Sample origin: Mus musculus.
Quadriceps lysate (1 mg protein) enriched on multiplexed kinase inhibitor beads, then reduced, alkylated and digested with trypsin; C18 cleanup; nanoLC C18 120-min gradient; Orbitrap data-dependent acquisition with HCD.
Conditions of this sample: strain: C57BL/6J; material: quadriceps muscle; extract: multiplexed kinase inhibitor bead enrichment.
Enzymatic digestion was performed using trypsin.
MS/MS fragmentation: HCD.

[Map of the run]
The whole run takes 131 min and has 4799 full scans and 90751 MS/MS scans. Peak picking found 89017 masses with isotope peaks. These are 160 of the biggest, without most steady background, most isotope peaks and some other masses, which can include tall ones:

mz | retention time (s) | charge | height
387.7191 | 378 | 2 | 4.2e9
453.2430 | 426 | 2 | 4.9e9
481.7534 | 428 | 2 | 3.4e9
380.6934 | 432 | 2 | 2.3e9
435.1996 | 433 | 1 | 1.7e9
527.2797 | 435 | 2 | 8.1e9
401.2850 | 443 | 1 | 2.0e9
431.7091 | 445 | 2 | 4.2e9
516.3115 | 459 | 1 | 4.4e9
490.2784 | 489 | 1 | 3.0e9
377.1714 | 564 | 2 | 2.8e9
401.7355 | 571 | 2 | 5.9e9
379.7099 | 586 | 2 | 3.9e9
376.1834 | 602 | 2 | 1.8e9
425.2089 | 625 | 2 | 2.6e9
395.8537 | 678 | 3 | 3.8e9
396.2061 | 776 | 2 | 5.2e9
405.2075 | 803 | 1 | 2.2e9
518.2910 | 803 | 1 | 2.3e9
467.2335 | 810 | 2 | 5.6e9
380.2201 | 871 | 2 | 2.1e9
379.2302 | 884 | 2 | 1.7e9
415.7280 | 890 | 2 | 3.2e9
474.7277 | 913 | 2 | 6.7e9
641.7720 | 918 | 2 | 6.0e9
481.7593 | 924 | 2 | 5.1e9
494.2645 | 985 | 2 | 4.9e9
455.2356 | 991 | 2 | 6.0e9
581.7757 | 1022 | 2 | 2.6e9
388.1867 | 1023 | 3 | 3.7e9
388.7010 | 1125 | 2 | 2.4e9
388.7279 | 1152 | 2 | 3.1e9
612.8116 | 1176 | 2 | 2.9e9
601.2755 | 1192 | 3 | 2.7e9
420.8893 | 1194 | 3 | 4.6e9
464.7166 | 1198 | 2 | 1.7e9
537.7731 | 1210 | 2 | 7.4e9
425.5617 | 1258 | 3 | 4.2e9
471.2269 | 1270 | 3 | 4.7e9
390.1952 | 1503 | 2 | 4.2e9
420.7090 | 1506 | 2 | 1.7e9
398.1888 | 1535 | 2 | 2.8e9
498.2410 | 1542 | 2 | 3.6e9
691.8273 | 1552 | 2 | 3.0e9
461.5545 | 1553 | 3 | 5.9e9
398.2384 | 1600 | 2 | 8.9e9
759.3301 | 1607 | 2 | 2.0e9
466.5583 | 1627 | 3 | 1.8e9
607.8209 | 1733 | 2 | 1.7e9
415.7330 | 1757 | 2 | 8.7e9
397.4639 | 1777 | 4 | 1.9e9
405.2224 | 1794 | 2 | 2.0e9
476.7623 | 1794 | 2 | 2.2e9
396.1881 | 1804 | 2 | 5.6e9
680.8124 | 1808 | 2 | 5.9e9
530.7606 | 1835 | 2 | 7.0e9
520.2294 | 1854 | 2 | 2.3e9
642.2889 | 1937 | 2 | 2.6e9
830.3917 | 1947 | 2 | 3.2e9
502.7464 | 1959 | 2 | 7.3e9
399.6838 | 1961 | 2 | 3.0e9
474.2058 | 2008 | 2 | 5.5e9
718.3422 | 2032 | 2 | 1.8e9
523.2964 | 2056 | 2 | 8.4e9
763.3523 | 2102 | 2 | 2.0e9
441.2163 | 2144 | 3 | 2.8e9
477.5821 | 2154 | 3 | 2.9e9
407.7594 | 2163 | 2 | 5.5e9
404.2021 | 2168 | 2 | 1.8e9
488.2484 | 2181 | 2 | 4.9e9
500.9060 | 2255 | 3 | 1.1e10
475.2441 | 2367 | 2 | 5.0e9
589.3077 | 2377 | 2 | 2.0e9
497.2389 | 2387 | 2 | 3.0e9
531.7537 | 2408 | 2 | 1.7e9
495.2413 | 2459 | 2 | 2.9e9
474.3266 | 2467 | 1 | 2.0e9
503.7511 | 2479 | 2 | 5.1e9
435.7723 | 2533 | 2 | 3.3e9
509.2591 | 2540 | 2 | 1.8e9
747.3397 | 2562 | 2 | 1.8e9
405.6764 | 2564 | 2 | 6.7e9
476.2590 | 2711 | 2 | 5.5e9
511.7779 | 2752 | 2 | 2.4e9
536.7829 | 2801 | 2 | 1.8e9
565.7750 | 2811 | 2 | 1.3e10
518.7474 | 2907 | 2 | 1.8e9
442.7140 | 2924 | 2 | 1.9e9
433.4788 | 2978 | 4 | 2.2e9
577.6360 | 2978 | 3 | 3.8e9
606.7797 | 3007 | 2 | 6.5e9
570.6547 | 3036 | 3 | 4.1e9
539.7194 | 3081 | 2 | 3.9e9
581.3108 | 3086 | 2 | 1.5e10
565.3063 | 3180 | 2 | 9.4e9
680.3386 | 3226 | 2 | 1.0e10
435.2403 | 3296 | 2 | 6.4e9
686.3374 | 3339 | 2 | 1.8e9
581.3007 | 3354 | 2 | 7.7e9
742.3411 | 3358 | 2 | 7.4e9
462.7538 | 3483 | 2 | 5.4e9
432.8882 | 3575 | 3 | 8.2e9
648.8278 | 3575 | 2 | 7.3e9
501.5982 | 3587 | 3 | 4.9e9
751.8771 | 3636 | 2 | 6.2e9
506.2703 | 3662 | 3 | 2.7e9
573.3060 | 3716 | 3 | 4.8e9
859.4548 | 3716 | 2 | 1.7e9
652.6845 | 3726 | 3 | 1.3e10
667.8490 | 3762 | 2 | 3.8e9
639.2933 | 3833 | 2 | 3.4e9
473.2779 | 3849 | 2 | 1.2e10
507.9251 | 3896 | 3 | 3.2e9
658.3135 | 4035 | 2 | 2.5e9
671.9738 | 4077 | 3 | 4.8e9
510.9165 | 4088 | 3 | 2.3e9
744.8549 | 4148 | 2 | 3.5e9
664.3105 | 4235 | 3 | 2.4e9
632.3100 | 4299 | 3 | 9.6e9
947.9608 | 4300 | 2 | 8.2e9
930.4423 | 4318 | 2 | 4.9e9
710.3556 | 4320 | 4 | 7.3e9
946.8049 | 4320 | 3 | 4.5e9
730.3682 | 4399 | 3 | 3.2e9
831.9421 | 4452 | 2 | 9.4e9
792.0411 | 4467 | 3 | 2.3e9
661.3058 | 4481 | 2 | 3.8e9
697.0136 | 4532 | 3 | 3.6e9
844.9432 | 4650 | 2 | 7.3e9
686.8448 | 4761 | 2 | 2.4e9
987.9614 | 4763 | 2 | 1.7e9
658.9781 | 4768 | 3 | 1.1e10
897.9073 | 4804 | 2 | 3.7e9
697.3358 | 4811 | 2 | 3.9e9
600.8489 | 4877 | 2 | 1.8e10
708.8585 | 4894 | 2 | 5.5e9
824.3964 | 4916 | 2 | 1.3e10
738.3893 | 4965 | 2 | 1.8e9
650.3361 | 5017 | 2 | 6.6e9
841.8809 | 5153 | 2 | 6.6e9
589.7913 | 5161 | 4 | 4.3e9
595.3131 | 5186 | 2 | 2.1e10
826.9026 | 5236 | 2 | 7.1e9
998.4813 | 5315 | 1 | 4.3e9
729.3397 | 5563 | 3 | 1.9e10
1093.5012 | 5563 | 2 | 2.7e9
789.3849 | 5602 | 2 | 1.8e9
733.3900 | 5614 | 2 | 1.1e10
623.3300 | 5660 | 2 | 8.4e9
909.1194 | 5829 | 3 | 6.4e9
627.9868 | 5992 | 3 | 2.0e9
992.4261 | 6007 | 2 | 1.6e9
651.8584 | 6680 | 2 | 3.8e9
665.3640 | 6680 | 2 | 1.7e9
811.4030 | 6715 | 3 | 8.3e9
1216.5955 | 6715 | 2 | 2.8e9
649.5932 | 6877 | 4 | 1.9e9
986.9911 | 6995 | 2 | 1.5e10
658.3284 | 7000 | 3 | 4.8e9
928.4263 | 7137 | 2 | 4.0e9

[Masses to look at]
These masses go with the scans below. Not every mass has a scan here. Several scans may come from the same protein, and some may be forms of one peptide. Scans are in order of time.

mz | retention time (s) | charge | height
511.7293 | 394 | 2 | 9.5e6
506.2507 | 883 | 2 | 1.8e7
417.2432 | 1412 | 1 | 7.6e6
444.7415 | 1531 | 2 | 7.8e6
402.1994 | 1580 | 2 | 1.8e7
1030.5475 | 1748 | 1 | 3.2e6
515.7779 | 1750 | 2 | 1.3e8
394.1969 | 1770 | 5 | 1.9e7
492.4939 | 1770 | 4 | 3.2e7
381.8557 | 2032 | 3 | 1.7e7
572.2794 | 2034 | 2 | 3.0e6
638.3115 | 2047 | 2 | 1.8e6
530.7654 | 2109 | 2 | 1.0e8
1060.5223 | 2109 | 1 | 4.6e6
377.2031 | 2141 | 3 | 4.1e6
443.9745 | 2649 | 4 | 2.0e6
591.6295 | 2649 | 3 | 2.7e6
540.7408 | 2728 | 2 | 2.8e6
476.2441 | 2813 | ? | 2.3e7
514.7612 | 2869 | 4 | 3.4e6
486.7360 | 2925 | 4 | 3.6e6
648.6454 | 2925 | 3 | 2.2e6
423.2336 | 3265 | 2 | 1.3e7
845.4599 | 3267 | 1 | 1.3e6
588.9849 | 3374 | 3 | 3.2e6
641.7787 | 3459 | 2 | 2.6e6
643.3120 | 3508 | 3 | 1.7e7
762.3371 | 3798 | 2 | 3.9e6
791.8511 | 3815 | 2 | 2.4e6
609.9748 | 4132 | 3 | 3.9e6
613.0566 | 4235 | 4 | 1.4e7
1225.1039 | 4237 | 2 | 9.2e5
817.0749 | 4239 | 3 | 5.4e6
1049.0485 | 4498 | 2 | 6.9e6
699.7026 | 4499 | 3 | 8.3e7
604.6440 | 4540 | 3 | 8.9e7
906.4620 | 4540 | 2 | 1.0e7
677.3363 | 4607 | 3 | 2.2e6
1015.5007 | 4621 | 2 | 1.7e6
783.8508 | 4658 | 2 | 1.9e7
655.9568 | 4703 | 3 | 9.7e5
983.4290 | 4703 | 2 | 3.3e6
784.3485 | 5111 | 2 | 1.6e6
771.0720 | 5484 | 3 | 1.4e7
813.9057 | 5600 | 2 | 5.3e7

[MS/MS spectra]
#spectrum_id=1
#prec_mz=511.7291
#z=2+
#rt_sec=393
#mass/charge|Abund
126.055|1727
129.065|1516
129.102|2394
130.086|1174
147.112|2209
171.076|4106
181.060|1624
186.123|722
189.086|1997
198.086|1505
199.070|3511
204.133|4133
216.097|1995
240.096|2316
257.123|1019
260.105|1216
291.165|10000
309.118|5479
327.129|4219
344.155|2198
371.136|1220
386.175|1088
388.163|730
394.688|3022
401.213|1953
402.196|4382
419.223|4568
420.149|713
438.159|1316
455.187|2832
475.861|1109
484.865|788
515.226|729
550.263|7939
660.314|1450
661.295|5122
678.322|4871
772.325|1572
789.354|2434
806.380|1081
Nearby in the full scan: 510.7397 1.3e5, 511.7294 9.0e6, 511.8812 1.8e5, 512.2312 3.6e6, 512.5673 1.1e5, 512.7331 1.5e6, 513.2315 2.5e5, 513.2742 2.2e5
Peak identities: 129.10 is y1-H2O, 130.09 is y1-NH3, 147.11 is y1, 186.12 is y2-H2O, 189.09 is a2, 198.09 is internal-SQ-H2O, 199.07 is b2-H2O, 204.13 is y2, 216.10 is internal-SQ, 257.12 is internal-QQ, 260.11 is internal-QM, 291.17 is y3, 327.13 is b3-H2O, 344.16 is internal-SQQ, 388.16 is internal-QQM, 394.69 is y7-H2O++, 401.21 is y4-H2O, 402.20 is y4-NH3, 419.22 is y4, 455.19 is b4-H2O, 550.26 is y5, 660.31 is y6-H2O, 661.30 is y6-NH3, 678.32 is y6, 789.35 is y7-NH3, 806.38 is y7
Proposed peptide: ESQQMQSGK
Match probability: 0.99
Alternative assignments: none
Source protein: Nebulin (Neb, A0A571BF58)

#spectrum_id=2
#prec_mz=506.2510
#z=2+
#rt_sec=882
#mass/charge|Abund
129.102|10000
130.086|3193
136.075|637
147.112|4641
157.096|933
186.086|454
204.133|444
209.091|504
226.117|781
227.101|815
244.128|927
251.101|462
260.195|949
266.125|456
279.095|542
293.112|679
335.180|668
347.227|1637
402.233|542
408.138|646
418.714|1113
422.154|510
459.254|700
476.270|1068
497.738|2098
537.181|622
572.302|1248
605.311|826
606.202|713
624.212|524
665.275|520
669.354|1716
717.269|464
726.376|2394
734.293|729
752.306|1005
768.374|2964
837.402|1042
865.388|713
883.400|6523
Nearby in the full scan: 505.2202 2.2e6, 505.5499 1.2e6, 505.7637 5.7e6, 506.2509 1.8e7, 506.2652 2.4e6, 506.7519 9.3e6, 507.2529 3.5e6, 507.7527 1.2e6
Peak identities: 129.10 is y1-H2O, 130.09 is y1-NH3, 136.08 is imm Y, 147.11 is y1, 226.12 is b2-H2O, 227.10 is b2-NH3, 244.13 is b2, 251.10 is internal-DY-CO, 260.20 is y2, 279.10 is internal-DY, 293.11 is internal-YE, 347.23 is y3, 408.14 is internal-DYE, 422.15 is internal-YEE, 476.27 is y4, 497.74 is precursor-NH3++, 537.18 is internal-DYEE, 605.31 is y5, 665.28 is b5, 734.29 is b6-H2O, 752.31 is b6, 768.37 is y6, 865.39 is b7, 883.40 is y7
Proposed peptide: KDYEESIK
Match probability: 0.99
Alternative assignments: none
Source protein: Nebulin (Neb, A0A571BF58)

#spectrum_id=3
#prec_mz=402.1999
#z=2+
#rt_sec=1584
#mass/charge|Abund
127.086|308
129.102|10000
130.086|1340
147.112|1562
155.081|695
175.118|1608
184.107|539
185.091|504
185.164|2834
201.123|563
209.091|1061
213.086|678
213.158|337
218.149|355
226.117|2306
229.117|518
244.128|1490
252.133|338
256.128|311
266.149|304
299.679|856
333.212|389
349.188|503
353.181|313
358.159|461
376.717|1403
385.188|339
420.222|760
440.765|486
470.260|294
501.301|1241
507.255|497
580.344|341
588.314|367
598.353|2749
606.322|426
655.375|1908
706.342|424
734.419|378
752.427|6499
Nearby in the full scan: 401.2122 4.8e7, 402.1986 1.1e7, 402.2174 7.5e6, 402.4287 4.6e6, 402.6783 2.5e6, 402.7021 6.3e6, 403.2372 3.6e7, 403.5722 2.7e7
Peak identities: 129.10 is y1-H2O, 130.09 is y1-NH3, 147.11 is y1, 185.09 is a2, 201.12 is y2-NH3, 213.09 is b2, 218.15 is y2, 349.19 is y3, 706.34 is y6
Proposed peptide: PDIEMAK
Match probability: 0.80
Alternative assignments: none
Source protein: Nebulin (Neb, A0A571BF58), if the peptide is right

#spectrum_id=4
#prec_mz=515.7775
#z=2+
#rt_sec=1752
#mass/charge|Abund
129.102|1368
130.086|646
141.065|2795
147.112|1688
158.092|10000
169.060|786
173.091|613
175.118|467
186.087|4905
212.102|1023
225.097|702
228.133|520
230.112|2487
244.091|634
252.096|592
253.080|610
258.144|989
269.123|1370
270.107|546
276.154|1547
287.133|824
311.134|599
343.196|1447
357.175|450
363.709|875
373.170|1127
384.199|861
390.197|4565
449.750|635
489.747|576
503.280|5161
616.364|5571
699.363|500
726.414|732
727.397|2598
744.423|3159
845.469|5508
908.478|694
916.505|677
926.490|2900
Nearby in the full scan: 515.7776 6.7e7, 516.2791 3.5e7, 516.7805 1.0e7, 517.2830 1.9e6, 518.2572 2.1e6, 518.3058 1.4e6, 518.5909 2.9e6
Peak identities: 129.10 is y1-H2O, 130.09 is y1-NH3, 147.11 is y1, 158.09 is a2, 169.06 is b2-NH3, 173.09 is internal-AT, 186.09 is b2, 212.10 is internal-TQ-H2O, 228.13 is internal-LN, 230.11 is internal-TQ, 244.09 is internal-NE, 258.14 is y2-H2O, 269.12 is b3-H2O, 270.11 is b3-NH3, 276.15 is y2, 287.13 is b3, 343.20 is internal-TQI, 357.18 is internal-LNE, 363.71 is y6-H2O++, 373.17 is y3-NH3, 390.20 is y3, 449.75 is y8-H2O++, 503.28 is y4, 616.36 is y5, 726.41 is y6-H2O, 727.40 is y6-NH3, 744.42 is y6, 845.47 is y7, 916.51 is y8
Proposed peptide: NATQILNEK
Match probability: 0.99
Alternative assignments: none
Source protein: Nebulin (Neb, A0A571BF58)

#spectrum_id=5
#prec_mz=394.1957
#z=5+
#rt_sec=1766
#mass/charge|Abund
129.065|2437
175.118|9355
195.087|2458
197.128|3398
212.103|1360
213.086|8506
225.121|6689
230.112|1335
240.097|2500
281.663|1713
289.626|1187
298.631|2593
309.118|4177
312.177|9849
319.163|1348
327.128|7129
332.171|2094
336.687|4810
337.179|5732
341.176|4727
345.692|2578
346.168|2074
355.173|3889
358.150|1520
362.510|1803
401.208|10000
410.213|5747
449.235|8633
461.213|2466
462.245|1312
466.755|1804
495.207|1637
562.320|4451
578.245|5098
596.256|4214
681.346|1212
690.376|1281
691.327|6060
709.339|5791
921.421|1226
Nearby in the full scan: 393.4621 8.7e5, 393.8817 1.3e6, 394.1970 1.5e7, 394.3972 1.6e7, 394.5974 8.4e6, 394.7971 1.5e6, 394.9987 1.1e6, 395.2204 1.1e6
Peak identities: 175.12 is y1, 195.09 is b2, 213.09 is internal-PD, 225.12 is y3++, 281.66 is y4++, 289.63 is b5-H2O++, 298.63 is b5++, 312.18 is y2, 327.13 is internal-PDN, 337.18 is y5-NH3++, 345.69 is y5++, 346.17 is b6-H2O++, 355.17 is b6++, 358.15 is b3, 401.21 is y6-H2O++, 410.21 is y6++, 449.24 is y3, 461.21 is b8++, 466.76 is y7++, 495.21 is b4, 562.32 is y4, 578.25 is b5-H2O, 596.26 is b5, 681.35 is a6, 690.38 is y5, 691.33 is b6-H2O, 709.34 is b6, 921.42 is b8
Proposed peptide: GHYHTIPDNLEQLHHR
Match probability: 0.99
Alternative assignments: none
Source protein: Nebulin (Neb, A0A571BF58)

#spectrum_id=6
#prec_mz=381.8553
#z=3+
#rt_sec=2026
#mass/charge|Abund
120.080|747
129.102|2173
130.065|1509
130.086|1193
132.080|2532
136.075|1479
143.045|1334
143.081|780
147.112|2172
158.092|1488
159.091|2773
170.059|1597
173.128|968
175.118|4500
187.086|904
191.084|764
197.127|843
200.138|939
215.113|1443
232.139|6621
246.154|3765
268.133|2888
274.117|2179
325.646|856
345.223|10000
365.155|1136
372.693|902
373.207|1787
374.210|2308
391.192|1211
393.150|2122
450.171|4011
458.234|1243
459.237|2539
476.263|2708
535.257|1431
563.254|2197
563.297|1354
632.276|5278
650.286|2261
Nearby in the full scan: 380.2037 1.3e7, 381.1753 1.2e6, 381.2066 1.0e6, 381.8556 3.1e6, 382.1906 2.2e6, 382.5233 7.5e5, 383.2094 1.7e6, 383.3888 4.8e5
Peak identities: 158.09 is y1-NH3, 175.12 is y1, 215.11 is y2-NH3, 232.14 is y2, 325.65 is b7-H2O++, 345.22 is y3, 393.15 is b4-H2O, 450.17 is b5-H2O, 459.24 is y4-NH3, 476.26 is y4, 563.25 is b6-H2O, 563.30 is y5, 650.29 is b7-H2O
Proposed peptide: EGSHGLSMLGR
Match probability: 0.99
Alternative assignments: none
Source protein: Nebulin (Neb, A0A571BF58)

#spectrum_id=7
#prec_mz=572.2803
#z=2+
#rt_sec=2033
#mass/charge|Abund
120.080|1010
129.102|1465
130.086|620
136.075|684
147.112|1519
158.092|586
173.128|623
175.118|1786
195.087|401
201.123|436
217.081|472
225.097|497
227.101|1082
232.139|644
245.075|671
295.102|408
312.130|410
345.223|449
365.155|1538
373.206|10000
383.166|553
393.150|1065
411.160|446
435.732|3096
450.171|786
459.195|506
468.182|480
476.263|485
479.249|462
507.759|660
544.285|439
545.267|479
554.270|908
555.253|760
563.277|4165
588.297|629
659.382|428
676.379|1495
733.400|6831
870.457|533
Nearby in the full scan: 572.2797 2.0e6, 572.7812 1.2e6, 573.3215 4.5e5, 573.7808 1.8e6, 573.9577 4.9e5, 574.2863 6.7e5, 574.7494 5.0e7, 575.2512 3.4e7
Same neutral mass as scan 6, in a different charge state and at about the same time. Shared peaks include that scan's y1, y2, y3 and y4.
Peak identities: 158.09 is y1-NH3, 173.13 is internal-LS-CO, 175.12 is y1, 195.09 is internal-HG, 201.12 is internal-LS, 225.10 is internal-SH, 232.14 is y2, 345.22 is y3, 383.17 is a4, 393.15 is b4-H2O, 411.16 is b4, 435.73 is y8++, 450.17 is b5-H2O, 468.18 is b5, 476.26 is y4, 479.25 is y9++, 507.76 is y10++, 563.28 is precursor-H2O++, 676.38 is y6, 733.40 is y7, 870.46 is y8
Proposed peptide: EGSHGLSMLGR
Match probability: 0.99
Alternative assignments: none
Source protein: Nebulin (Neb, A0A571BF58)

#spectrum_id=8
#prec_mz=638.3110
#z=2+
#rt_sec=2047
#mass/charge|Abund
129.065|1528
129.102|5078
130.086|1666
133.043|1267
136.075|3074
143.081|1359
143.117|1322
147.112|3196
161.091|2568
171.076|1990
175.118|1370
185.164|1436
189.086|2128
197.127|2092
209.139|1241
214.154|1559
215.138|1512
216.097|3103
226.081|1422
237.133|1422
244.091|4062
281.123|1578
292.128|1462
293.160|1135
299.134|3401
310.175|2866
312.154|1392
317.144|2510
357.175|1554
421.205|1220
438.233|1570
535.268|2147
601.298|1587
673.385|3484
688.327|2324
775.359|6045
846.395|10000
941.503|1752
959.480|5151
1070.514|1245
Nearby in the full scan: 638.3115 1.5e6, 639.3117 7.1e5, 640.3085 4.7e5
Peak identities: 129.10 is y1-H2O, 130.09 is y1-NH3, 136.08 is imm Y, 147.11 is y1, 161.09 is a2, 171.08 is b2-H2O, 189.09 is b2, 216.10 is internal-SQ, 292.13 is internal-YQ, 299.13 is b3-H2O, 310.18 is y2, 317.14 is b3, 421.21 is y3-NH3, 438.23 is y3, 535.27 is y9-H2O++, 601.30 is y4, 688.33 is y5, 775.36 is y6, 846.40 is y7, 959.48 is y8, 1070.51 is y9-NH3
Proposed peptide: TSQLASSYQYK
Match probability: 0.99
Alternative assignments: none
Source protein: Nebulin (Neb, A0A571BF58)

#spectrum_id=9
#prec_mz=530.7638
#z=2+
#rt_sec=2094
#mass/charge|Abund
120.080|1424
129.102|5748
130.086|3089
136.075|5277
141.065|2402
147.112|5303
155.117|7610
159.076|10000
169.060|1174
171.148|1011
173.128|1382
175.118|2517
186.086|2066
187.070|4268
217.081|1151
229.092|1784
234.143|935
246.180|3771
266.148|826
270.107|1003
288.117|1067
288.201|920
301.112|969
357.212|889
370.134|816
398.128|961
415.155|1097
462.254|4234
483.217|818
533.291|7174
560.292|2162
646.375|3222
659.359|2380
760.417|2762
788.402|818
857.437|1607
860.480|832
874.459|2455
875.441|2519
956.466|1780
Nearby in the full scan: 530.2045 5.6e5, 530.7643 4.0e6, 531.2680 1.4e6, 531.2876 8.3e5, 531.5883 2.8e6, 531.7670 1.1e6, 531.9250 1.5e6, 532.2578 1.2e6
Peak identities: 129.10 is y1-H2O, 130.09 is y1-NH3, 147.11 is y1, 159.08 is a2, 169.06 is b2-H2O, 186.09 is internal-AN, 187.07 is b2, 217.08 is internal-SE, 229.09 is internal-NN, 246.18 is y2, 270.11 is internal-ASE-H2O, 288.12 is internal-ASE, 301.11 is b3, 357.21 is y3-H2O, 398.13 is b4-NH3, 415.16 is b4, 462.25 is y4, 533.29 is y5, 646.38 is y6, 760.42 is y7, 857.44 is y8-NH3, 874.46 is y8
Proposed peptide: DANNLASEVK
Match probability: 0.99
Alternative assignments: none
Source protein: Nebulin (Neb, A0A571BF58)

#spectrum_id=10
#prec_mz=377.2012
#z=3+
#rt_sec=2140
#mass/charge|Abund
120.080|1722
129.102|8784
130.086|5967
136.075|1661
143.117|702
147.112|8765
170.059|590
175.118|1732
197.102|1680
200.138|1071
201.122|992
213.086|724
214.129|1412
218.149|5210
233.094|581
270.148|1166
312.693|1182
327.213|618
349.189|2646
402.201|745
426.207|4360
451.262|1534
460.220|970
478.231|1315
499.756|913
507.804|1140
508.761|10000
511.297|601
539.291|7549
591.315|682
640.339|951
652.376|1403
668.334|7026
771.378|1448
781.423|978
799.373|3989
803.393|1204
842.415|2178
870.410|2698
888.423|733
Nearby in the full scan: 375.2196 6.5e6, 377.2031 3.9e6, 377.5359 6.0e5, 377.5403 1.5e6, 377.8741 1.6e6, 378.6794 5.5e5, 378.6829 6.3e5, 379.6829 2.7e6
Peak identities: 129.10 is y1-H2O, 130.09 is y1-NH3, 143.12 is a2, 147.11 is y1, 200.14 is y2-H2O, 201.12 is y2-NH3, 213.09 is internal-PD, 214.13 is internal-GR, 218.15 is y2, 270.15 is b5++, 327.21 is b3, 349.19 is y3, 402.20 is y7++, 426.21 is internal-GRPD, 460.22 is y4-H2O, 478.23 is y4, 499.76 is y9-H2O++, 508.76 is y9++, 511.30 is a5, 539.29 is b5, 591.32 is y5, 652.38 is b6, 781.42 is b7, 803.39 is y7
Proposed peptide: LGRPDIEMAK
Match probability: 0.90
Alternative assignments: none
Source protein: Nebulin (Neb, A0A571BF58)

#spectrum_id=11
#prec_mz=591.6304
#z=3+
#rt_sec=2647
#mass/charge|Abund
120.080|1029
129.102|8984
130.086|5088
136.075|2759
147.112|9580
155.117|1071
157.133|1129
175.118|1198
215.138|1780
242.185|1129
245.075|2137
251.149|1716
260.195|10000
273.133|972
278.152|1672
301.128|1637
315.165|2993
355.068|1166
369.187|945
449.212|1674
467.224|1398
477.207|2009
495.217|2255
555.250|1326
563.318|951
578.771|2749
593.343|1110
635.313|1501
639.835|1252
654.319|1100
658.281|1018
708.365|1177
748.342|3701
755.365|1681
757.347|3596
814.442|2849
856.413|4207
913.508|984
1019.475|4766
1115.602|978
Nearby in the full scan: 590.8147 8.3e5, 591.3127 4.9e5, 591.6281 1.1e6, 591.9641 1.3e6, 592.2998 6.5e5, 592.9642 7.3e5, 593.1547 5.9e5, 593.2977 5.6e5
Peak identities: 129.10 is y1-H2O, 130.09 is y1-NH3, 136.08 is imm Y, 147.11 is y1, 242.19 is y2-H2O, 245.08 is b2, 251.15 is internal-LH, 260.20 is y2, 273.13 is internal-HY-CO, 301.13 is internal-HY, 369.19 is internal-DRP, 467.22 is a4, 477.21 is b4-H2O, 495.22 is b4, 639.84 is y11++, 658.28 is b5, 708.37 is y12++, 748.34 is b13-H2O++, 757.35 is b13++, 814.44 is y7, 913.51 is y8, 1115.60 is y10
Proposed peptide: EN[+0.9840]LHYTTVADRPDIK
Match probability: 0.98
Alternative assignments: none
Source protein: Nebulin (Neb, A0A571BF58)

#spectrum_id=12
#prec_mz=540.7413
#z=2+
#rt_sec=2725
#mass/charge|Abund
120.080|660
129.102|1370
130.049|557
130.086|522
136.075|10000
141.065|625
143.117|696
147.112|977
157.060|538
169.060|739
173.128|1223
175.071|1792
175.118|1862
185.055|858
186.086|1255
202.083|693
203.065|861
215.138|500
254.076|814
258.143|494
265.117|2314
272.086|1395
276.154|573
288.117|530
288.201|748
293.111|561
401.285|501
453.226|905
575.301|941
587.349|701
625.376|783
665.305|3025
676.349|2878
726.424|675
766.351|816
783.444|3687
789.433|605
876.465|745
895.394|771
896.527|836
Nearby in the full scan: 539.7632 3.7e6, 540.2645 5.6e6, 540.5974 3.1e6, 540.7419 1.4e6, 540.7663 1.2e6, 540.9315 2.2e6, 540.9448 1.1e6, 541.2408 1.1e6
Peak identities: 120.08 is imm F, 169.06 is b2-NH3, 175.12 is y1, 186.09 is b2, 453.23 is y3, 665.31 is y5, 766.35 is y6, 895.39 is y7
Proposed peptide: ANETPDFMR
Match probability: 0.99
Alternative assignments: none
Source protein: Nebulin (Neb, A0A571BF58)

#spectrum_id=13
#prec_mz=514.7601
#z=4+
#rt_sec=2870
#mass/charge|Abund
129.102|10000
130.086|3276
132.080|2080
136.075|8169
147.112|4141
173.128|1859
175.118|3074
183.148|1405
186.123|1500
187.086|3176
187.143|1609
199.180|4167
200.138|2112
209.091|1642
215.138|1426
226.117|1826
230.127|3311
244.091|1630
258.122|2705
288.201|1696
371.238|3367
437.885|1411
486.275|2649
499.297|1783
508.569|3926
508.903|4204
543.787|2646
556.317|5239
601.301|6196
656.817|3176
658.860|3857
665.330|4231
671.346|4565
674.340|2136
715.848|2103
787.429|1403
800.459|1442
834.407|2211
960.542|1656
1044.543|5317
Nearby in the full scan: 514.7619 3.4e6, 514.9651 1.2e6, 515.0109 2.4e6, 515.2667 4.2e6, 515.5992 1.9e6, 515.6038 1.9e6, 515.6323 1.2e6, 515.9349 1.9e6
Peak identities: 129.10 is y1-H2O, 130.09 is y1-NH3, 147.11 is y1, 200.14 is y2-H2O, 665.33 is y12-H2O++, 674.34 is y12++
Proposed peptide: KEGSHGLSMLGRPDIEMAK
Match probability: 0.60
Alternative assignments: none
Source protein: Nebulin (Neb, A0A571BF58), if the peptide is right

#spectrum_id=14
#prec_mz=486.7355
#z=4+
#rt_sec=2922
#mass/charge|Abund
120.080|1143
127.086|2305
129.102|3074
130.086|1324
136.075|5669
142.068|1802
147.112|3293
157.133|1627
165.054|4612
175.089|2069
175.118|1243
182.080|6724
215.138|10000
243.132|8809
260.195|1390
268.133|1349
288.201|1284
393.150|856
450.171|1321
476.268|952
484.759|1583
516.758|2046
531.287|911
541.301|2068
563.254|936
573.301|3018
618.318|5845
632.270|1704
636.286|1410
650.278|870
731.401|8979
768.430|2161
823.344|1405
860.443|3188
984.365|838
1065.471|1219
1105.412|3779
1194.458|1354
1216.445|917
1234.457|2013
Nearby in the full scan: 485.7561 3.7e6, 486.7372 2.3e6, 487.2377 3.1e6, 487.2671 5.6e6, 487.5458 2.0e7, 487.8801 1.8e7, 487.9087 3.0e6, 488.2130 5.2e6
Peak identities: 129.10 is y1-H2O, 130.09 is y1-NH3, 147.11 is y1, 393.15 is b4-H2O, 450.17 is b5-H2O, 484.76 is y9-CH4SO++, 516.76 is y9++, 541.30 is y10-CH4SO++, 563.25 is b6-H2O, 573.30 is y10++, 650.28 is b7-H2O
Proposed peptide: EGSHGLSMLGRPDIEM[+15.9949]AK
Match probability: 0.60
Alternative assignments: none
Source protein: Nebulin (Neb, A0A571BF58), if the peptide is right

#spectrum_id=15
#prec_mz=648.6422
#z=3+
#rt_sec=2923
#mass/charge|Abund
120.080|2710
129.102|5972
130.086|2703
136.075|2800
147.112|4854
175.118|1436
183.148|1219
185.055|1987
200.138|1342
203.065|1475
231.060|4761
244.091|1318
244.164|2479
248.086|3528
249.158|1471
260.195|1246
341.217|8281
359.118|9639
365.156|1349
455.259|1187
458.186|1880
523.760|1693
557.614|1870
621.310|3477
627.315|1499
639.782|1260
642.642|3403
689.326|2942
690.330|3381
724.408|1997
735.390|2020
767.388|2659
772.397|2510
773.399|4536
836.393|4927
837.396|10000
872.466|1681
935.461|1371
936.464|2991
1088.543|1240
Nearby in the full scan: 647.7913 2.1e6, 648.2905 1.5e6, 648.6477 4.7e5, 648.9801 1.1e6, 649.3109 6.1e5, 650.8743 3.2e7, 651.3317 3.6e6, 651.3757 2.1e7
Peak identities: 129.10 is y1-H2O, 130.09 is y1-NH3, 147.11 is y1, 200.14 is y2-H2O, 557.61 is y15+++, 627.32 is precursor-CH4SO+++, 642.64 is precursor-H2O+++, 689.33 is y6-NH3, 735.39 is y14-CH4SO++, 767.39 is y14++
Proposed peptide: EGSHGLSM[+15.9949]LGRPDIEMAK
Match probability: 0.50
Alternative assignments: EGSHGLSMLGRPDIEM[+15.9949]AK, probability 0.10
Positional isomers that this scan does not fully resolve.
Source protein: Nebulin (Neb, A0A571BF58), if the peptide is right
Probable second peptide in the scan: DDQVFSM[+15.9949]NPPK, 2+, precursor 647.29. Ions: 231.06 is b2, 244.16 is y2, 341.22 is y3, 359.12 is b3, 455.26 is y4, 458.19 is b4, 836.39 is y7, 935.46 is y8

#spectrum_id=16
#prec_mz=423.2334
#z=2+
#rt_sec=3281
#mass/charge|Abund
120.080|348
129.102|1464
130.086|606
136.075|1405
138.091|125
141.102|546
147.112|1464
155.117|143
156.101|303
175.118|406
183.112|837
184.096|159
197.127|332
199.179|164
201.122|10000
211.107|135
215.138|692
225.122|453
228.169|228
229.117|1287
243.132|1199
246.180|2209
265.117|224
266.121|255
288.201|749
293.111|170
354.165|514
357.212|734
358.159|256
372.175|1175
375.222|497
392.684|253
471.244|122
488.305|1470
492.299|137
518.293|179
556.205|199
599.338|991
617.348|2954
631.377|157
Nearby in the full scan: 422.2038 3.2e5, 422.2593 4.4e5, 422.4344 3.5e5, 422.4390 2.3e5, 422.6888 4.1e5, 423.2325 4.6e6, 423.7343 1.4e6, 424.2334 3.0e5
Peak identities: 129.10 is y1-H2O, 130.09 is y1-NH3, 147.11 is y1, 201.12 is a2, 211.11 is b2-H2O, 215.14 is internal-LE-CO, 225.12 is internal-LE-H2O, 228.17 is y2-H2O, 229.12 is b2, 243.13 is internal-LE, 246.18 is y2, 354.17 is internal-ELE-H2O, 357.21 is y3-H2O, 358.16 is b3, 372.18 is internal-ELE, 375.22 is y3, 471.24 is b4, 488.31 is y4, 599.34 is y5-H2O, 617.35 is y5
Proposed peptide: DLELEVK
Match probability: 0.99
Alternative assignments: none
Source protein: Nebulin (Neb, A0A571BF58)

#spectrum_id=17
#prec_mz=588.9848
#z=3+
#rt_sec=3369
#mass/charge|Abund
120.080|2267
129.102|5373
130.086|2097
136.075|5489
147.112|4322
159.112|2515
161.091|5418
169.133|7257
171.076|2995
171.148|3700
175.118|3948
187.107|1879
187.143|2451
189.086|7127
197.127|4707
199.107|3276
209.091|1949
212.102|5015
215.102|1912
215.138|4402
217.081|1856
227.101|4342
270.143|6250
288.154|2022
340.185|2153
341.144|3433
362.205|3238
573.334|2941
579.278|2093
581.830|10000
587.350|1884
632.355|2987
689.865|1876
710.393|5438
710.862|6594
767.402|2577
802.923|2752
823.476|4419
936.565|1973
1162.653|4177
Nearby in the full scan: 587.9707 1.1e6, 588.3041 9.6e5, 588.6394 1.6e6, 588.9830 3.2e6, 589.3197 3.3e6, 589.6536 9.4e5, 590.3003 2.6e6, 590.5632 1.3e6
Peak identities: 129.10 is y1-H2O, 130.09 is y1-NH3, 147.11 is y1, 159.11 is internal-SV-CO, 161.09 is a2, 171.08 is b2-H2O, 187.11 is internal-SV, 189.09 is b2, 199.11 is internal-TP, 209.09 is internal-PE-H2O, 215.10 is internal-VD, 217.08 is internal-DT, 227.10 is internal-PE, 270.14 is b3-H2O, 288.15 is b3, 340.19 is internal-PEI, 573.33 is y5, 581.83 is y10++, 632.36 is y11++, 689.87 is y12++, 710.39 is y6, 823.48 is y7, 936.57 is y8, 1162.65 is y10
Proposed peptide: TSVVDTPEIIHAQQVK
Match probability: 0.99
Alternative assignments: none
Source protein: Nebulin (Neb, A0A571BF58)

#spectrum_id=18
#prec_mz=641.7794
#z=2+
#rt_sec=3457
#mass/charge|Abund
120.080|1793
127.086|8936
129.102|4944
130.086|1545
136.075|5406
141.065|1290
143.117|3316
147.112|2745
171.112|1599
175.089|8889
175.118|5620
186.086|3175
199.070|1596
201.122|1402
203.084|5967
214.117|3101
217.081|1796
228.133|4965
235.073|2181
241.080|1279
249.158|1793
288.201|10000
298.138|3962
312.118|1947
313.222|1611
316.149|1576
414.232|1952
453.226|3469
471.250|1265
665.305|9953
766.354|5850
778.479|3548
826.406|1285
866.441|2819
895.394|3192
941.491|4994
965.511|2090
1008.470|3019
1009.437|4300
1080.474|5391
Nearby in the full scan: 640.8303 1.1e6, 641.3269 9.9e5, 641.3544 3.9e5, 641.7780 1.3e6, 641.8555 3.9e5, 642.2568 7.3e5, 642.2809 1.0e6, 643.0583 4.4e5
Relative to scan 12, this peptide measures about 202.08 Da heavier. Recurring here: that scan's y1, y3, y5, y6 and y7.
Peak identities: 120.08 is imm F, 175.09 is a2, 175.12 is y1, 203.08 is b2, 453.23 is y3, 665.31 is y5, 766.35 is y6, 895.39 is y7, 1009.44 is y8, 1080.47 is y9
Proposed peptide: AMANETPDFMR
Match probability: 0.99
Alternative assignments: none
Source protein: Nebulin (Neb, A0A571BF58)

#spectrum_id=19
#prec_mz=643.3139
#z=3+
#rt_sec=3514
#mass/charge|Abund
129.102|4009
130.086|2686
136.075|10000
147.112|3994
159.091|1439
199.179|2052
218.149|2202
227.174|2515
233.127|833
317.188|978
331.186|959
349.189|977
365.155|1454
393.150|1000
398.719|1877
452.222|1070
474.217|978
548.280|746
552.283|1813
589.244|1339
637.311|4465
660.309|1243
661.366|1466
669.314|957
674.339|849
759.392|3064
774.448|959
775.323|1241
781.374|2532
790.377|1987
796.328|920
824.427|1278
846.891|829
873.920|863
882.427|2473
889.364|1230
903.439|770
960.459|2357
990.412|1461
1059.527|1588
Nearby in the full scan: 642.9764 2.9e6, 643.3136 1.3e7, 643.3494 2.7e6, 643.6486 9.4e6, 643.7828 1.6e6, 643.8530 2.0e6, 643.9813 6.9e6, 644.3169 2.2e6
Compared with scan 10, the neutral mass is about 798.34 Da heavier. Shared peaks include scan 10's y1, y2 and y3. Moved by the same mass, divided by the ion's charge: scan 10's b5++ to 669.31 (b13++ here).
Peak identities: 129.10 is y1-H2O, 130.09 is y1-NH3, 147.11 is y1, 218.15 is y2, 349.19 is y3, 393.15 is b4-H2O, 552.28 is y15+++, 637.31 is precursor-H2O+++, 660.31 is b13-H2O++, 669.31 is b13++, 674.34 is y12++, 759.39 is y14++, 781.37 is b15-H2O++, 790.38 is b15++, 846.89 is b16-H2O++
Proposed peptide: EGSHGLSMLGRPDIEMAK
Match probability: 0.90
Alternative assignments: none
Source protein: Nebulin (Neb, A0A571BF58)

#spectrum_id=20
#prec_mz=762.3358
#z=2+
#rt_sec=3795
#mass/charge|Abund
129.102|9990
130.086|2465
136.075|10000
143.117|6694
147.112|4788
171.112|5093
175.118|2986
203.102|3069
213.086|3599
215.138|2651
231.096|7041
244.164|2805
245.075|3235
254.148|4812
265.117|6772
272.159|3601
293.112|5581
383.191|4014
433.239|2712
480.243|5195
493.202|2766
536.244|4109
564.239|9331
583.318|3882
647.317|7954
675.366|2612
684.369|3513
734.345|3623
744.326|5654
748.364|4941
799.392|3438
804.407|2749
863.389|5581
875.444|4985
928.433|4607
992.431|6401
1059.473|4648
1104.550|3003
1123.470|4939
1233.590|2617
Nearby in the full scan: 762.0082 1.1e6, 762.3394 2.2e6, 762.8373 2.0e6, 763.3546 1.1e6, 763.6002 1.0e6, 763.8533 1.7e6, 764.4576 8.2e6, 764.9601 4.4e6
Peak identities: 143.12 is a2, 171.11 is b2, 175.12 is y1, 244.16 is a3, 254.15 is b3-H2O, 272.16 is b3, 383.19 is b4-H2O, 583.32 is y5-CH4SO, 647.32 is y5, 684.37 is y6-CH4SO, 748.36 is y6, 799.39 is y7-CH4SO, 863.39 is y7, 928.43 is y8-CH4SO, 992.43 is y8, 1059.47 is y9-CH4SO, 1123.47 is y9
Proposed peptide: GLTEMEDTPDM[+15.9949]LR
Match probability: 0.99
Alternative assignments: none
Source protein: Nebulin (Neb, A0A571BF58)

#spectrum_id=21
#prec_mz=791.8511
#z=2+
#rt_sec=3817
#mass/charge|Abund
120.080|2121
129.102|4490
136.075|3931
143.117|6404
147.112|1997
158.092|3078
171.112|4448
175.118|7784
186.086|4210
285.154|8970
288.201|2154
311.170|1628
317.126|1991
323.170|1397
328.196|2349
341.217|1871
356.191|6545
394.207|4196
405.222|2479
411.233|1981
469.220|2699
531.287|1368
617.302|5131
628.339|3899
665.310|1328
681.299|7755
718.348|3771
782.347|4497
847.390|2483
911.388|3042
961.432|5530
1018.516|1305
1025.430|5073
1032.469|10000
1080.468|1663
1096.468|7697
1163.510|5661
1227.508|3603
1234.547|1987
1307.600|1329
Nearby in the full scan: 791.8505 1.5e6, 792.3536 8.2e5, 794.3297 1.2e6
Peak identities: 120.08 is imm F, 143.12 is a2, 158.09 is y1-NH3, 171.11 is b2, 175.12 is y1, 186.09 is internal-NA, 285.15 is b3, 317.13 is internal-NAM, 328.20 is a4, 356.19 is b4, 405.22 is y3-CH4SO, 469.22 is y3, 617.30 is y5-CH4SO, 681.30 is y5, 718.35 is y6-CH4SO, 782.35 is y6, 847.39 is y7-CH4SO, 911.39 is y7, 961.43 is y8-CH4SO, 1025.43 is y8, 1032.47 is y9-CH4SO, 1096.47 is y9, 1163.51 is y10-CH4SO, 1227.51 is y10, 1234.55 is y11-CH4SO
Proposed peptide: GLNAMANETPDFM[+15.9949]R
Match probability: 0.99
Alternative assignments: none
Source protein: Nebulin (Neb, A0A571BF58)

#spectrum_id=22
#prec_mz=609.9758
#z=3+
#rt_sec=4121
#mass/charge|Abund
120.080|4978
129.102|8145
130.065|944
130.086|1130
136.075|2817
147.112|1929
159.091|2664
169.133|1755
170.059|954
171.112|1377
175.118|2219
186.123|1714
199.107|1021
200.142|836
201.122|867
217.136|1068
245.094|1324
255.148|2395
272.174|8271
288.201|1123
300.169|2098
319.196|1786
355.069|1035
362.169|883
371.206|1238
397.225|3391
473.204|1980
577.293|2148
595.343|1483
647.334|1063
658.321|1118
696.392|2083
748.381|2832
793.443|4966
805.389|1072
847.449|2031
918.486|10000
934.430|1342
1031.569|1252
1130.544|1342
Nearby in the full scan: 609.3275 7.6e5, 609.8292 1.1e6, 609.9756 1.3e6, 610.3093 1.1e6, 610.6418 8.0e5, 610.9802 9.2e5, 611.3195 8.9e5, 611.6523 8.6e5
Peak identities: 120.08 is imm F, 129.10 is y1-H2O, 130.09 is y1-NH3, 136.08 is imm Y, 147.11 is y1, 186.12 is b2, 201.12 is y2-NH3, 319.20 is y3, 362.17 is internal-PTY, 397.23 is y7++, 473.20 is internal-PM[+15.9949]LD, 577.29 is y10-NH3++, 595.34 is y5, 658.32 is b6, 696.39 is y6, 793.44 is y7, 805.39 is b7, 934.43 is b8
Proposed peptide: GKPM[+15.9949]LDFETPTYITAK
Match probability: 0.99
Alternative assignments: none
Source protein: Nebulin (Neb, A0A571BF58)
Probable second peptide in the scan: WIAVTTEEIR, 2+, precursor 609.33. Ions: 175.12 is y1, 288.20 is y2, 300.17 is b2, 371.21 is b3, 647.33 is y5, 748.38 is y6, 847.45 is y7, 918.49 is y8, 1031.57 is y9

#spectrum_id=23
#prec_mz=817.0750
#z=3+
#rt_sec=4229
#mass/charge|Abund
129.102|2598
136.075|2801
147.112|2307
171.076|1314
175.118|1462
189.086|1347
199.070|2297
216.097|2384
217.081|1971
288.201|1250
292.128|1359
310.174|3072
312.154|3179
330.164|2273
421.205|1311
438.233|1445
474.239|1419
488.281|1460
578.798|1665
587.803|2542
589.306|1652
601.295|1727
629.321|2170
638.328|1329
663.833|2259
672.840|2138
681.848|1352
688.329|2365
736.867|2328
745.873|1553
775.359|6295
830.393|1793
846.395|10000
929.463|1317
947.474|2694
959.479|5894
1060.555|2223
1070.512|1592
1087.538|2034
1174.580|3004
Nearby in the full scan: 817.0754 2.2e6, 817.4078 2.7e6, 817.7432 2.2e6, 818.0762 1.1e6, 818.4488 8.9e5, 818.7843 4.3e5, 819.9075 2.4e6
Compared with scan 8, this peptide measures about 1173.60 Da heavier. Shared peaks include scan 8's y1, y2, y3, y4, y5, y6, y7 and y8.
Peak identities: 129.10 is y1-H2O, 136.08 is imm Y, 147.11 is y1, 189.09 is a2, 199.07 is b2-H2O, 216.10 is internal-NT, 217.08 is b2, 292.13 is internal-YQ, 310.17 is y2, 312.15 is b3-H2O, 330.16 is b3, 421.21 is y3-NH3, 438.23 is y3, 474.24 is b8++, 578.80 is b10-H2O++, 587.80 is b10++, 601.30 is y4, 629.32 is b11-H2O++, 638.33 is b11++, 672.84 is b12-H2O++, 681.85 is b12++, 688.33 is y5, 736.87 is b13-H2O++, 745.87 is b13++, 775.36 is y6, 830.39 is b7-H2O, 846.40 is y7, 929.46 is b8-H2O, 947.47 is b8, 959.48 is y8, 1060.56 is b9, 1087.54 is y9
Proposed peptide: ESLIMHHVLNTSQLASSYQYK
Match probability: 0.99
Alternative assignments: none
Source protein: Nebulin (Neb, A0A571BF58)

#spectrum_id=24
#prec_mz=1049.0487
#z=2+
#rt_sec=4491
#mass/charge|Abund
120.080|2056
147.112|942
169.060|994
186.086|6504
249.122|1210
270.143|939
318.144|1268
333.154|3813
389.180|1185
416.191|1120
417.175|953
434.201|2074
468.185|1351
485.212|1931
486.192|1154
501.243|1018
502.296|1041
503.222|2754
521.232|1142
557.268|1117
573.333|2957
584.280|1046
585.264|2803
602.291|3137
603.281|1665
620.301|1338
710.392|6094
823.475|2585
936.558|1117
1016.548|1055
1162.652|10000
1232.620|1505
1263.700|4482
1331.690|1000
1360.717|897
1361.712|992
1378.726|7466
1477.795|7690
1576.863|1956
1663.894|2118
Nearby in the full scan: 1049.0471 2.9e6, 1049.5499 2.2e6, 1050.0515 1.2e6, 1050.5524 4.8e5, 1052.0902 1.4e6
Compared with scan 17, the neutral mass is about 332.15 Da heavier. The peaks in common include scan 17's y1, y5, y6, y7, y8 and y10. Shifted by that mass: that scan's b2 to 521.23 (b5 here), b3 to 620.30 (b6 here).
Peak identities: 120.08 is imm F, 147.11 is y1, 169.06 is b2-NH3, 186.09 is b2, 249.12 is internal-FT, 333.15 is b3, 416.19 is b4-H2O, 417.18 is b4-NH3, 434.20 is b4, 502.30 is y4, 503.22 is b5-H2O, 521.23 is b5, 573.33 is y5, 602.29 is b6-H2O, 603.28 is b6-NH3, 620.30 is b6, 710.39 is y6, 823.48 is y7, 936.56 is y8, 1162.65 is y10, 1263.70 is y11, 1360.72 is y12-H2O, 1361.71 is y12-NH3, 1378.73 is y12, 1477.80 is y13, 1576.86 is y14, 1663.89 is y15
Proposed peptide: ANFTSVVDTPEIIHAQQVK
Match probability: 0.99
Alternative assignments: none
Source protein: Nebulin (Neb, A0A571BF58)

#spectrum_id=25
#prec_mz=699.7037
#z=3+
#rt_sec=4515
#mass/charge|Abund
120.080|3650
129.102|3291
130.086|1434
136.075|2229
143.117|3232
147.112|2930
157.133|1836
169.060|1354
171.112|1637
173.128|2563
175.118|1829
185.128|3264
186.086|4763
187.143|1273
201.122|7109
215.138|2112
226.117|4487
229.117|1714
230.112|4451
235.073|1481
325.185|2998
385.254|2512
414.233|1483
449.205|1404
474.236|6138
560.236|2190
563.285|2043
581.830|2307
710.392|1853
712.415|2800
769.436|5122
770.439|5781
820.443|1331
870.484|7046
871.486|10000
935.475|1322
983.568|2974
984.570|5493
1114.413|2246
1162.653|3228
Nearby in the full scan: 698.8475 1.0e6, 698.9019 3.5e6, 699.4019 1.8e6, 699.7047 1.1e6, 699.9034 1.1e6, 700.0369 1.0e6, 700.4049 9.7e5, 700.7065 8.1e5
Same neutral mass as scan 24, in a different charge state and at about the same time. Shared peaks include that scan's b2, y1, y6 and y10.
Peak identities: 120.08 is imm F, 129.10 is y1-H2O, 130.09 is y1-NH3, 147.11 is y1, 169.06 is b2-NH3, 186.09 is b2, 581.83 is y10++, 710.39 is y6, 1162.65 is y10
Proposed peptide: ANFTSVVDTPEIIHAQQVK
Match probability: 0.60
Alternative assignments: none
Source protein: Nebulin (Neb, A0A571BF58), if the peptide is right
Probable second peptide in the scan: LATQLTGPVMPIR, 2+, precursor 698.90. Ions: 175.12 is y1, 185.13 is b2, 385.25 is y3, 414.23 is b4, 712.42 is y6, 769.44 is y7, 870.48 is y8, 983.57 is y9

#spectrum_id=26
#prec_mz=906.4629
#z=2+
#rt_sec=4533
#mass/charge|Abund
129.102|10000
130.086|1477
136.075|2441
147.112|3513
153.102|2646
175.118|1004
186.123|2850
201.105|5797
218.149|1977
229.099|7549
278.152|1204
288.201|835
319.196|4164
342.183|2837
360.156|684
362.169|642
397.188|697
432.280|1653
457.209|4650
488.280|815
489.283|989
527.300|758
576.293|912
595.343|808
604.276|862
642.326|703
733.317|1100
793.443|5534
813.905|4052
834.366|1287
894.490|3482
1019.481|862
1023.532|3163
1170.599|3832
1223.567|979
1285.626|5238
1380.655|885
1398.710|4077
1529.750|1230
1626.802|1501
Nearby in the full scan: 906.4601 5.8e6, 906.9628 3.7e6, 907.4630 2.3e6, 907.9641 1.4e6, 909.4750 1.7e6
Compared with scan 22, the neutral mass is about 15.99 Da lighter. The peaks in common include scan 22's b2, y1, y3, y5 and y7. Shifted by that mass: that scan's b6 to 642.33.
Peak identities: 129.10 is y1-H2O, 130.09 is y1-NH3, 136.08 is imm Y, 147.11 is y1, 186.12 is b2, 201.11 is internal-PM-CO, 218.15 is y2, 229.10 is internal-PM, 319.20 is y3, 342.18 is internal-PML, 360.16 is internal-MLD, 362.17 is internal-PTY, 397.19 is b4-NH3, 432.28 is y4, 457.21 is internal-PMLD, 527.30 is b5, 595.34 is y5, 604.28 is internal-PMLDF, 642.33 is b6, 733.32 is internal-PMLDFE, 793.44 is y7, 813.91 is y14++, 894.49 is y8, 1019.48 is b9, 1023.53 is y9, 1170.60 is y10, 1285.63 is y11, 1380.66 is b12, 1398.71 is y12, 1529.75 is y13, 1626.80 is y14
Proposed peptide: GKPMLDFETPTYITAK
Match probability: 0.99
Alternative assignments: none
Source protein: Nebulin (Neb, A0A571BF58)

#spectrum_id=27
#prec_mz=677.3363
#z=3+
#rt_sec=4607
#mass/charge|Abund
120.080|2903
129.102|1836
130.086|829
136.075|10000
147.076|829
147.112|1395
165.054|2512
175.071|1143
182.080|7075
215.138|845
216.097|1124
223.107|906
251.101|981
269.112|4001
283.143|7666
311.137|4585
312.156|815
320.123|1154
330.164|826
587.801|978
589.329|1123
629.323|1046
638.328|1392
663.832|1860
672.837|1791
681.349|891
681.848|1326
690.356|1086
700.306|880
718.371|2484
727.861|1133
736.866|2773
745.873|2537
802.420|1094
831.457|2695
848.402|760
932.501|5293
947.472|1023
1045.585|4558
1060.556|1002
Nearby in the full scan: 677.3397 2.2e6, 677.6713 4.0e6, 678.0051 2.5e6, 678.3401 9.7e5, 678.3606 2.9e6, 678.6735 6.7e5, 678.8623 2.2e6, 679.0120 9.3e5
Against scan 23, this peptide measures about 419.22 Da lighter. Shared peaks include scan 23's b3, b8, b9, b10++, b11++, b12++ and b13++. Shifted by that mass: scan 23's y4 to 182.08 (y1 here), y5 to 269.11 (y2 here).
Peak identities: 136.08 is imm Y, 147.08 is internal-SS-CO, 175.07 is internal-SS, 182.08 is y1, 216.10 is internal-NT, 251.10 is y2-H2O, 269.11 is y2, 312.16 is b3-H2O, 330.16 is b3, 587.80 is b10++, 629.32 is b11-H2O++, 638.33 is b11++, 672.84 is b12-H2O++, 681.85 is b12++, 736.87 is b13-H2O++, 745.87 is b13++, 802.42 is b14++, 848.40 is b7, 947.47 is b8, 1060.56 is b9
Proposed peptide: ESLIMHHVLNTSQLASSY
Match probability: 0.99
Alternative assignments: none
Source protein: Nebulin (Neb, A0A571BF58)

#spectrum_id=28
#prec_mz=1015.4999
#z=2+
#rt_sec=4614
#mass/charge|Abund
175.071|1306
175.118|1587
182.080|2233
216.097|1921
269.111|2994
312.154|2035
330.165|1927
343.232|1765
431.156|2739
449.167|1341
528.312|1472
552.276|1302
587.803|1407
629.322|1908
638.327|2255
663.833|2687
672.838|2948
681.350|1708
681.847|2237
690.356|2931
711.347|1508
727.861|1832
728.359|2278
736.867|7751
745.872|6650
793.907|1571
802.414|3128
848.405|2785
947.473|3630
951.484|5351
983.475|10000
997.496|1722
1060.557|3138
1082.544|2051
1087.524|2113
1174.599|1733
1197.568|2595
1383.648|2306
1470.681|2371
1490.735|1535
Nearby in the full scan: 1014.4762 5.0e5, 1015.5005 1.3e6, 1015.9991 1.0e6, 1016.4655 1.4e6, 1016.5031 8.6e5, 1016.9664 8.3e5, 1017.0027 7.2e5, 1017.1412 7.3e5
The same neutral mass as scan 27, at another charge and at about the same time. The peaks in common include scan 27's b9, b10++, b11++, b12++, b13++, b14++, y1 and y2.
Peak identities: 175.07 is internal-SS, 182.08 is y1, 216.10 is internal-NT, 269.11 is y2, 312.15 is b3-H2O, 330.17 is b3, 587.80 is b10++, 629.32 is b11-H2O++, 638.33 is b11++, 672.84 is b12-H2O++, 681.85 is b12++, 711.35 is b6, 736.87 is b13-H2O++, 745.87 is b13++, 793.91 is b14-NH3++, 802.41 is b14++, 848.41 is b7, 947.47 is b8, 1060.56 is b9, 1174.60 is b10, 1490.74 is b13
Proposed peptide: ESLIMHHVLNTSQLASSY
Match probability: 0.99
Alternative assignments: none
Source protein: Nebulin (Neb, A0A571BF58)

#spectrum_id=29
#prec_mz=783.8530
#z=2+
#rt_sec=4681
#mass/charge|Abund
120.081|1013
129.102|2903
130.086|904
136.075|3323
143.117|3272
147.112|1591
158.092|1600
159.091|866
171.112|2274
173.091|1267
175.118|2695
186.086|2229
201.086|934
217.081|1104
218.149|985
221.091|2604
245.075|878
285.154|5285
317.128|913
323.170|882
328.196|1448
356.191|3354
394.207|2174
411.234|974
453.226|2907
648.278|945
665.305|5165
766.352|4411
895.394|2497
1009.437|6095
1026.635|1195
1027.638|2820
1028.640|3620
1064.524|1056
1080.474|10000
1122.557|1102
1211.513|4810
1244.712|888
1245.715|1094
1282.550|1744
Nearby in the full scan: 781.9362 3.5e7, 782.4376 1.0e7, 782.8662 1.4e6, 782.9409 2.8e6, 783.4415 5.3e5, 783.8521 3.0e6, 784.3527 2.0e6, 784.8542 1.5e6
Relative to scan 21, this peptide measures about 16.00 Da lighter. Recurring here: scan 21's b2, b3, b4 and y1. Shifted by that mass: scan 21's y3 to 453.23, y5 to 665.31, y6 to 766.35, y7 to 895.39, y8 to 1009.44.
Peak identities: 120.08 is imm F, 143.12 is a2, 158.09 is y1-NH3, 171.11 is b2, 175.12 is y1, 186.09 is internal-NA, 285.15 is b3, 317.13 is internal-NAM, 328.20 is a4, 356.19 is b4, 453.23 is y3, 648.28 is y5-NH3, 665.31 is y5, 766.35 is y6, 895.39 is y7, 1009.44 is y8, 1080.47 is y9, 1211.51 is y10, 1282.55 is y11
Proposed peptide: GLNAMANETPDFMR
Match probability: 0.99
Alternative assignments: none
Source protein: Nebulin (Neb, A0A571BF58)

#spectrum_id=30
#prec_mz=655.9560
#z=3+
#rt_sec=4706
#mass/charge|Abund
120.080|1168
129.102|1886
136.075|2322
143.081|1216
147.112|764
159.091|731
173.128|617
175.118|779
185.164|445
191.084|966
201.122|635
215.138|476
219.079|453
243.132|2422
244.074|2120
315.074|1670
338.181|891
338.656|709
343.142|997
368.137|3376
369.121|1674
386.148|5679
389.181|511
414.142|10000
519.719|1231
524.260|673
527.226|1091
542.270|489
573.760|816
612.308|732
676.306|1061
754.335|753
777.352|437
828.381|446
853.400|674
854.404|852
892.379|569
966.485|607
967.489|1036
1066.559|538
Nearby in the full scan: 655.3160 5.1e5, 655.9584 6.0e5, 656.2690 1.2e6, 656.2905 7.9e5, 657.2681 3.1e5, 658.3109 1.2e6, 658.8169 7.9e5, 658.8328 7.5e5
Peak identities: 136.08 is imm Y, 175.12 is y1, 191.08 is a2, 219.08 is b2, 338.66 is y5++, 389.18 is y6++, 612.31 is y5-CH4SO, 676.31 is y5, 777.35 is y6, 828.38 is y7-CH4SO, 892.38 is y7
Proposed peptide: SMSYYETVLDTPEM[+15.9949]QR
Match probability: 0.90
Alternative assignments: none
Source protein: Nebulin (Neb, A0A571BF58)

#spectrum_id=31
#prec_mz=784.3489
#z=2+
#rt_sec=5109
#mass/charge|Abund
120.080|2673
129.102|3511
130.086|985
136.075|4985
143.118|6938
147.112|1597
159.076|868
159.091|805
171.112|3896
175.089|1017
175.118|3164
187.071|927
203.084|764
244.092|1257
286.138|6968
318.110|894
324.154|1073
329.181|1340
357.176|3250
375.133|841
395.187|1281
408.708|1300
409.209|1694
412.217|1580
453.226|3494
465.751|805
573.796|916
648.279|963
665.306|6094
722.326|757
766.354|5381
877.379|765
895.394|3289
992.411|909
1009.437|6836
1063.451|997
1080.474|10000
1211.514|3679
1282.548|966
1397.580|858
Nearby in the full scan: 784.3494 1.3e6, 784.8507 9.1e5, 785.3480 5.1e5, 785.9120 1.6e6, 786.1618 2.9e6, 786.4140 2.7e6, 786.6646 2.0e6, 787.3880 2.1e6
Against scan 29, this peptide measures about 0.99 Da heavier. Shared peaks include that scan's y3, y5, y6, y7, y8, y9, y10 and y11. Moved by the same mass: scan 29's b3 to 286.14, b4 to 357.18.
Peak identities: 120.08 is imm F, 143.12 is a2, 159.08 is internal-N[+0.9840]A-CO, 171.11 is b2, 175.09 is internal-AM-CO, 175.12 is y1, 187.07 is internal-N[+0.9840]A, 203.08 is internal-AM, 244.09 is internal-NE, 286.14 is b3, 318.11 is internal-N[+0.9840]AM, 329.18 is a4, 357.18 is b4, 453.23 is y3, 648.28 is y5-NH3, 665.31 is y5, 766.35 is y6, 877.38 is y7-H2O, 895.39 is y7, 992.41 is y8-NH3, 1009.44 is y8, 1063.45 is y9-NH3, 1080.47 is y9, 1211.51 is y10, 1282.55 is y11, 1397.58 is y12
Proposed peptide: GLN[+0.9840]AMANETPDFMR
Match probability: 0.99
Alternative assignments: none
Source protein: Nebulin (Neb, A0A571BF58)

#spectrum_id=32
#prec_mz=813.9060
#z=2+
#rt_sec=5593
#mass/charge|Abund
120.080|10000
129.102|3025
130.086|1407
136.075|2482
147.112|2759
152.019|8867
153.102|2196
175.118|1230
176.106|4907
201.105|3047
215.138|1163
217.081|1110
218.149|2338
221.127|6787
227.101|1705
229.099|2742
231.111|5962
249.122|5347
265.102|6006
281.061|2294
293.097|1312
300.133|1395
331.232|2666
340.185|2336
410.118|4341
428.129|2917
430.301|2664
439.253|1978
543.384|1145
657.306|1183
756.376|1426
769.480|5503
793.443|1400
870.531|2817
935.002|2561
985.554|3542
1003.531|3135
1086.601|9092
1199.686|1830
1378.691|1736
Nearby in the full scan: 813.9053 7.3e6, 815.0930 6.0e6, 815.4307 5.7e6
Relative to scan 26, this peptide measures about 185.11 Da lighter. Recurring here: scan 26's y1, y2 and y7.
Peak identities: 120.08 is imm F, 129.10 is y1-H2O, 130.09 is y1-NH3, 136.08 is imm Y, 147.11 is y1, 201.11 is a2, 218.15 is y2, 229.10 is b2, 756.38 is y13-H2O++, 793.44 is y7
Proposed peptide: PMLDFETPTYITAK
Match probability: 0.60
Alternative assignments: none
Source protein: Nebulin (Neb, A0A571BF58), if the peptide is right

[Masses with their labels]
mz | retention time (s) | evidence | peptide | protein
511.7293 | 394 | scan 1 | ESQQMQSGK | Neb
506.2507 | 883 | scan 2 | KDYEESIK | Neb
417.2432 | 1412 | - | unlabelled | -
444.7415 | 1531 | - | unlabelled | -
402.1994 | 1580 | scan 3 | PDIEMAK (uncertain) | Neb, if the peptide is right
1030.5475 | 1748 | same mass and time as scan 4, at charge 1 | NATQILNEK | Neb
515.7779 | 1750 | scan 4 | NATQILNEK | Neb
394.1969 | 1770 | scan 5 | GHYHTIPDNLEQLHHR | Neb
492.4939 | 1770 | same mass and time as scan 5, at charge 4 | GHYHTIPDNLEQLHHR | Neb
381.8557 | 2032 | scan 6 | EGSHGLSMLGR | Neb
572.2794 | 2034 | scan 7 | EGSHGLSMLGR | Neb
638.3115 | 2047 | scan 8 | TSQLASSYQYK | Neb
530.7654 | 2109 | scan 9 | DANNLASEVK | Neb
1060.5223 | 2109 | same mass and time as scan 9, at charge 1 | DANNLASEVK | Neb
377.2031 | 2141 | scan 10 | LGRPDIEMAK | Neb
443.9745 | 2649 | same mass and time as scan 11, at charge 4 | EN[+0.9840]LHYTTVADRPDIK | Neb
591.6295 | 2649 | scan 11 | EN[+0.9840]LHYTTVADRPDIK | Neb
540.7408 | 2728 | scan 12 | ANETPDFMR | Neb
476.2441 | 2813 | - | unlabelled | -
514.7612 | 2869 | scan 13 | KEGSHGLSMLGRPDIEMAK (uncertain) | Neb, if the peptide is right
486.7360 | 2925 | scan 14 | EGSHGLSMLGRPDIEM[+15.9949]AK (uncertain) | Neb, if the peptide is right
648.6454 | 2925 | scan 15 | EGSHGLSM[+15.9949]LGRPDIEMAK (only a guess) | Neb, if the peptide is right
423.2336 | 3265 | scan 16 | DLELEVK | Neb
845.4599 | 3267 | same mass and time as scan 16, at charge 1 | DLELEVK | Neb
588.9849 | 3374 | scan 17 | TSVVDTPEIIHAQQVK | Neb
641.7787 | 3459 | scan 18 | AMANETPDFMR | Neb
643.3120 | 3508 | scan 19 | EGSHGLSMLGRPDIEMAK | Neb
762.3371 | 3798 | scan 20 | GLTEMEDTPDM[+15.9949]LR | Neb
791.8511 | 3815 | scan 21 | GLNAMANETPDFM[+15.9949]R | Neb
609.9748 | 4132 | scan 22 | GKPM[+15.9949]LDFETPTYITAK | Neb
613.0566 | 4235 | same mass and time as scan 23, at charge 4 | ESLIMHHVLNTSQLASSYQYK | Neb
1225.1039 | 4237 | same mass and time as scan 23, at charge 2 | ESLIMHHVLNTSQLASSYQYK | Neb
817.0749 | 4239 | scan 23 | ESLIMHHVLNTSQLASSYQYK | Neb
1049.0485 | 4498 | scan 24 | ANFTSVVDTPEIIHAQQVK | Neb
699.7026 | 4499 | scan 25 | ANFTSVVDTPEIIHAQQVK (uncertain) | Neb, if the peptide is right
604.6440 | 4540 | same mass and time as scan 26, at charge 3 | GKPMLDFETPTYITAK | Neb
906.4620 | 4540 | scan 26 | GKPMLDFETPTYITAK | Neb
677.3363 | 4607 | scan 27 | ESLIMHHVLNTSQLASSY | Neb
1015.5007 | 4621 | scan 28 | ESLIMHHVLNTSQLASSY | Neb
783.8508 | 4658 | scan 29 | GLNAMANETPDFMR | Neb
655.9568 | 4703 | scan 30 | SMSYYETVLDTPEM[+15.9949]QR | Neb
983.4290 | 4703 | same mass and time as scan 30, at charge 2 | SMSYYETVLDTPEM[+15.9949]QR | Neb
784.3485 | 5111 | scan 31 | GLN[+0.9840]AMANETPDFMR | Neb
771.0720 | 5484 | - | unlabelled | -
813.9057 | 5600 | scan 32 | PMLDFETPTYITAK (uncertain) | Neb, if the peptide is right

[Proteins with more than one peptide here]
- Scans 1, 2, 4, 5, 6, 7, 8, 9, 10, 11, 12, 16, 17, 18, 19, 20, 21, 22, 23, 24, 26, 27, 28, 29, 30 and 31: 21 peptides of Nebulin (Neb, A0A571BF58). These scans cover residues 6491-6505, 6526-6543, 6581-6590, 6607-6627, 6635-6650, 6670-6694, 6698-6705, 6745-6757, 6760-6768, 6773-6779, 6782-6795, 6817-6835 and 6850-6865 of its 7523 residues. Scans 3, 13, 14, 15, 25 and 32 may belong here too.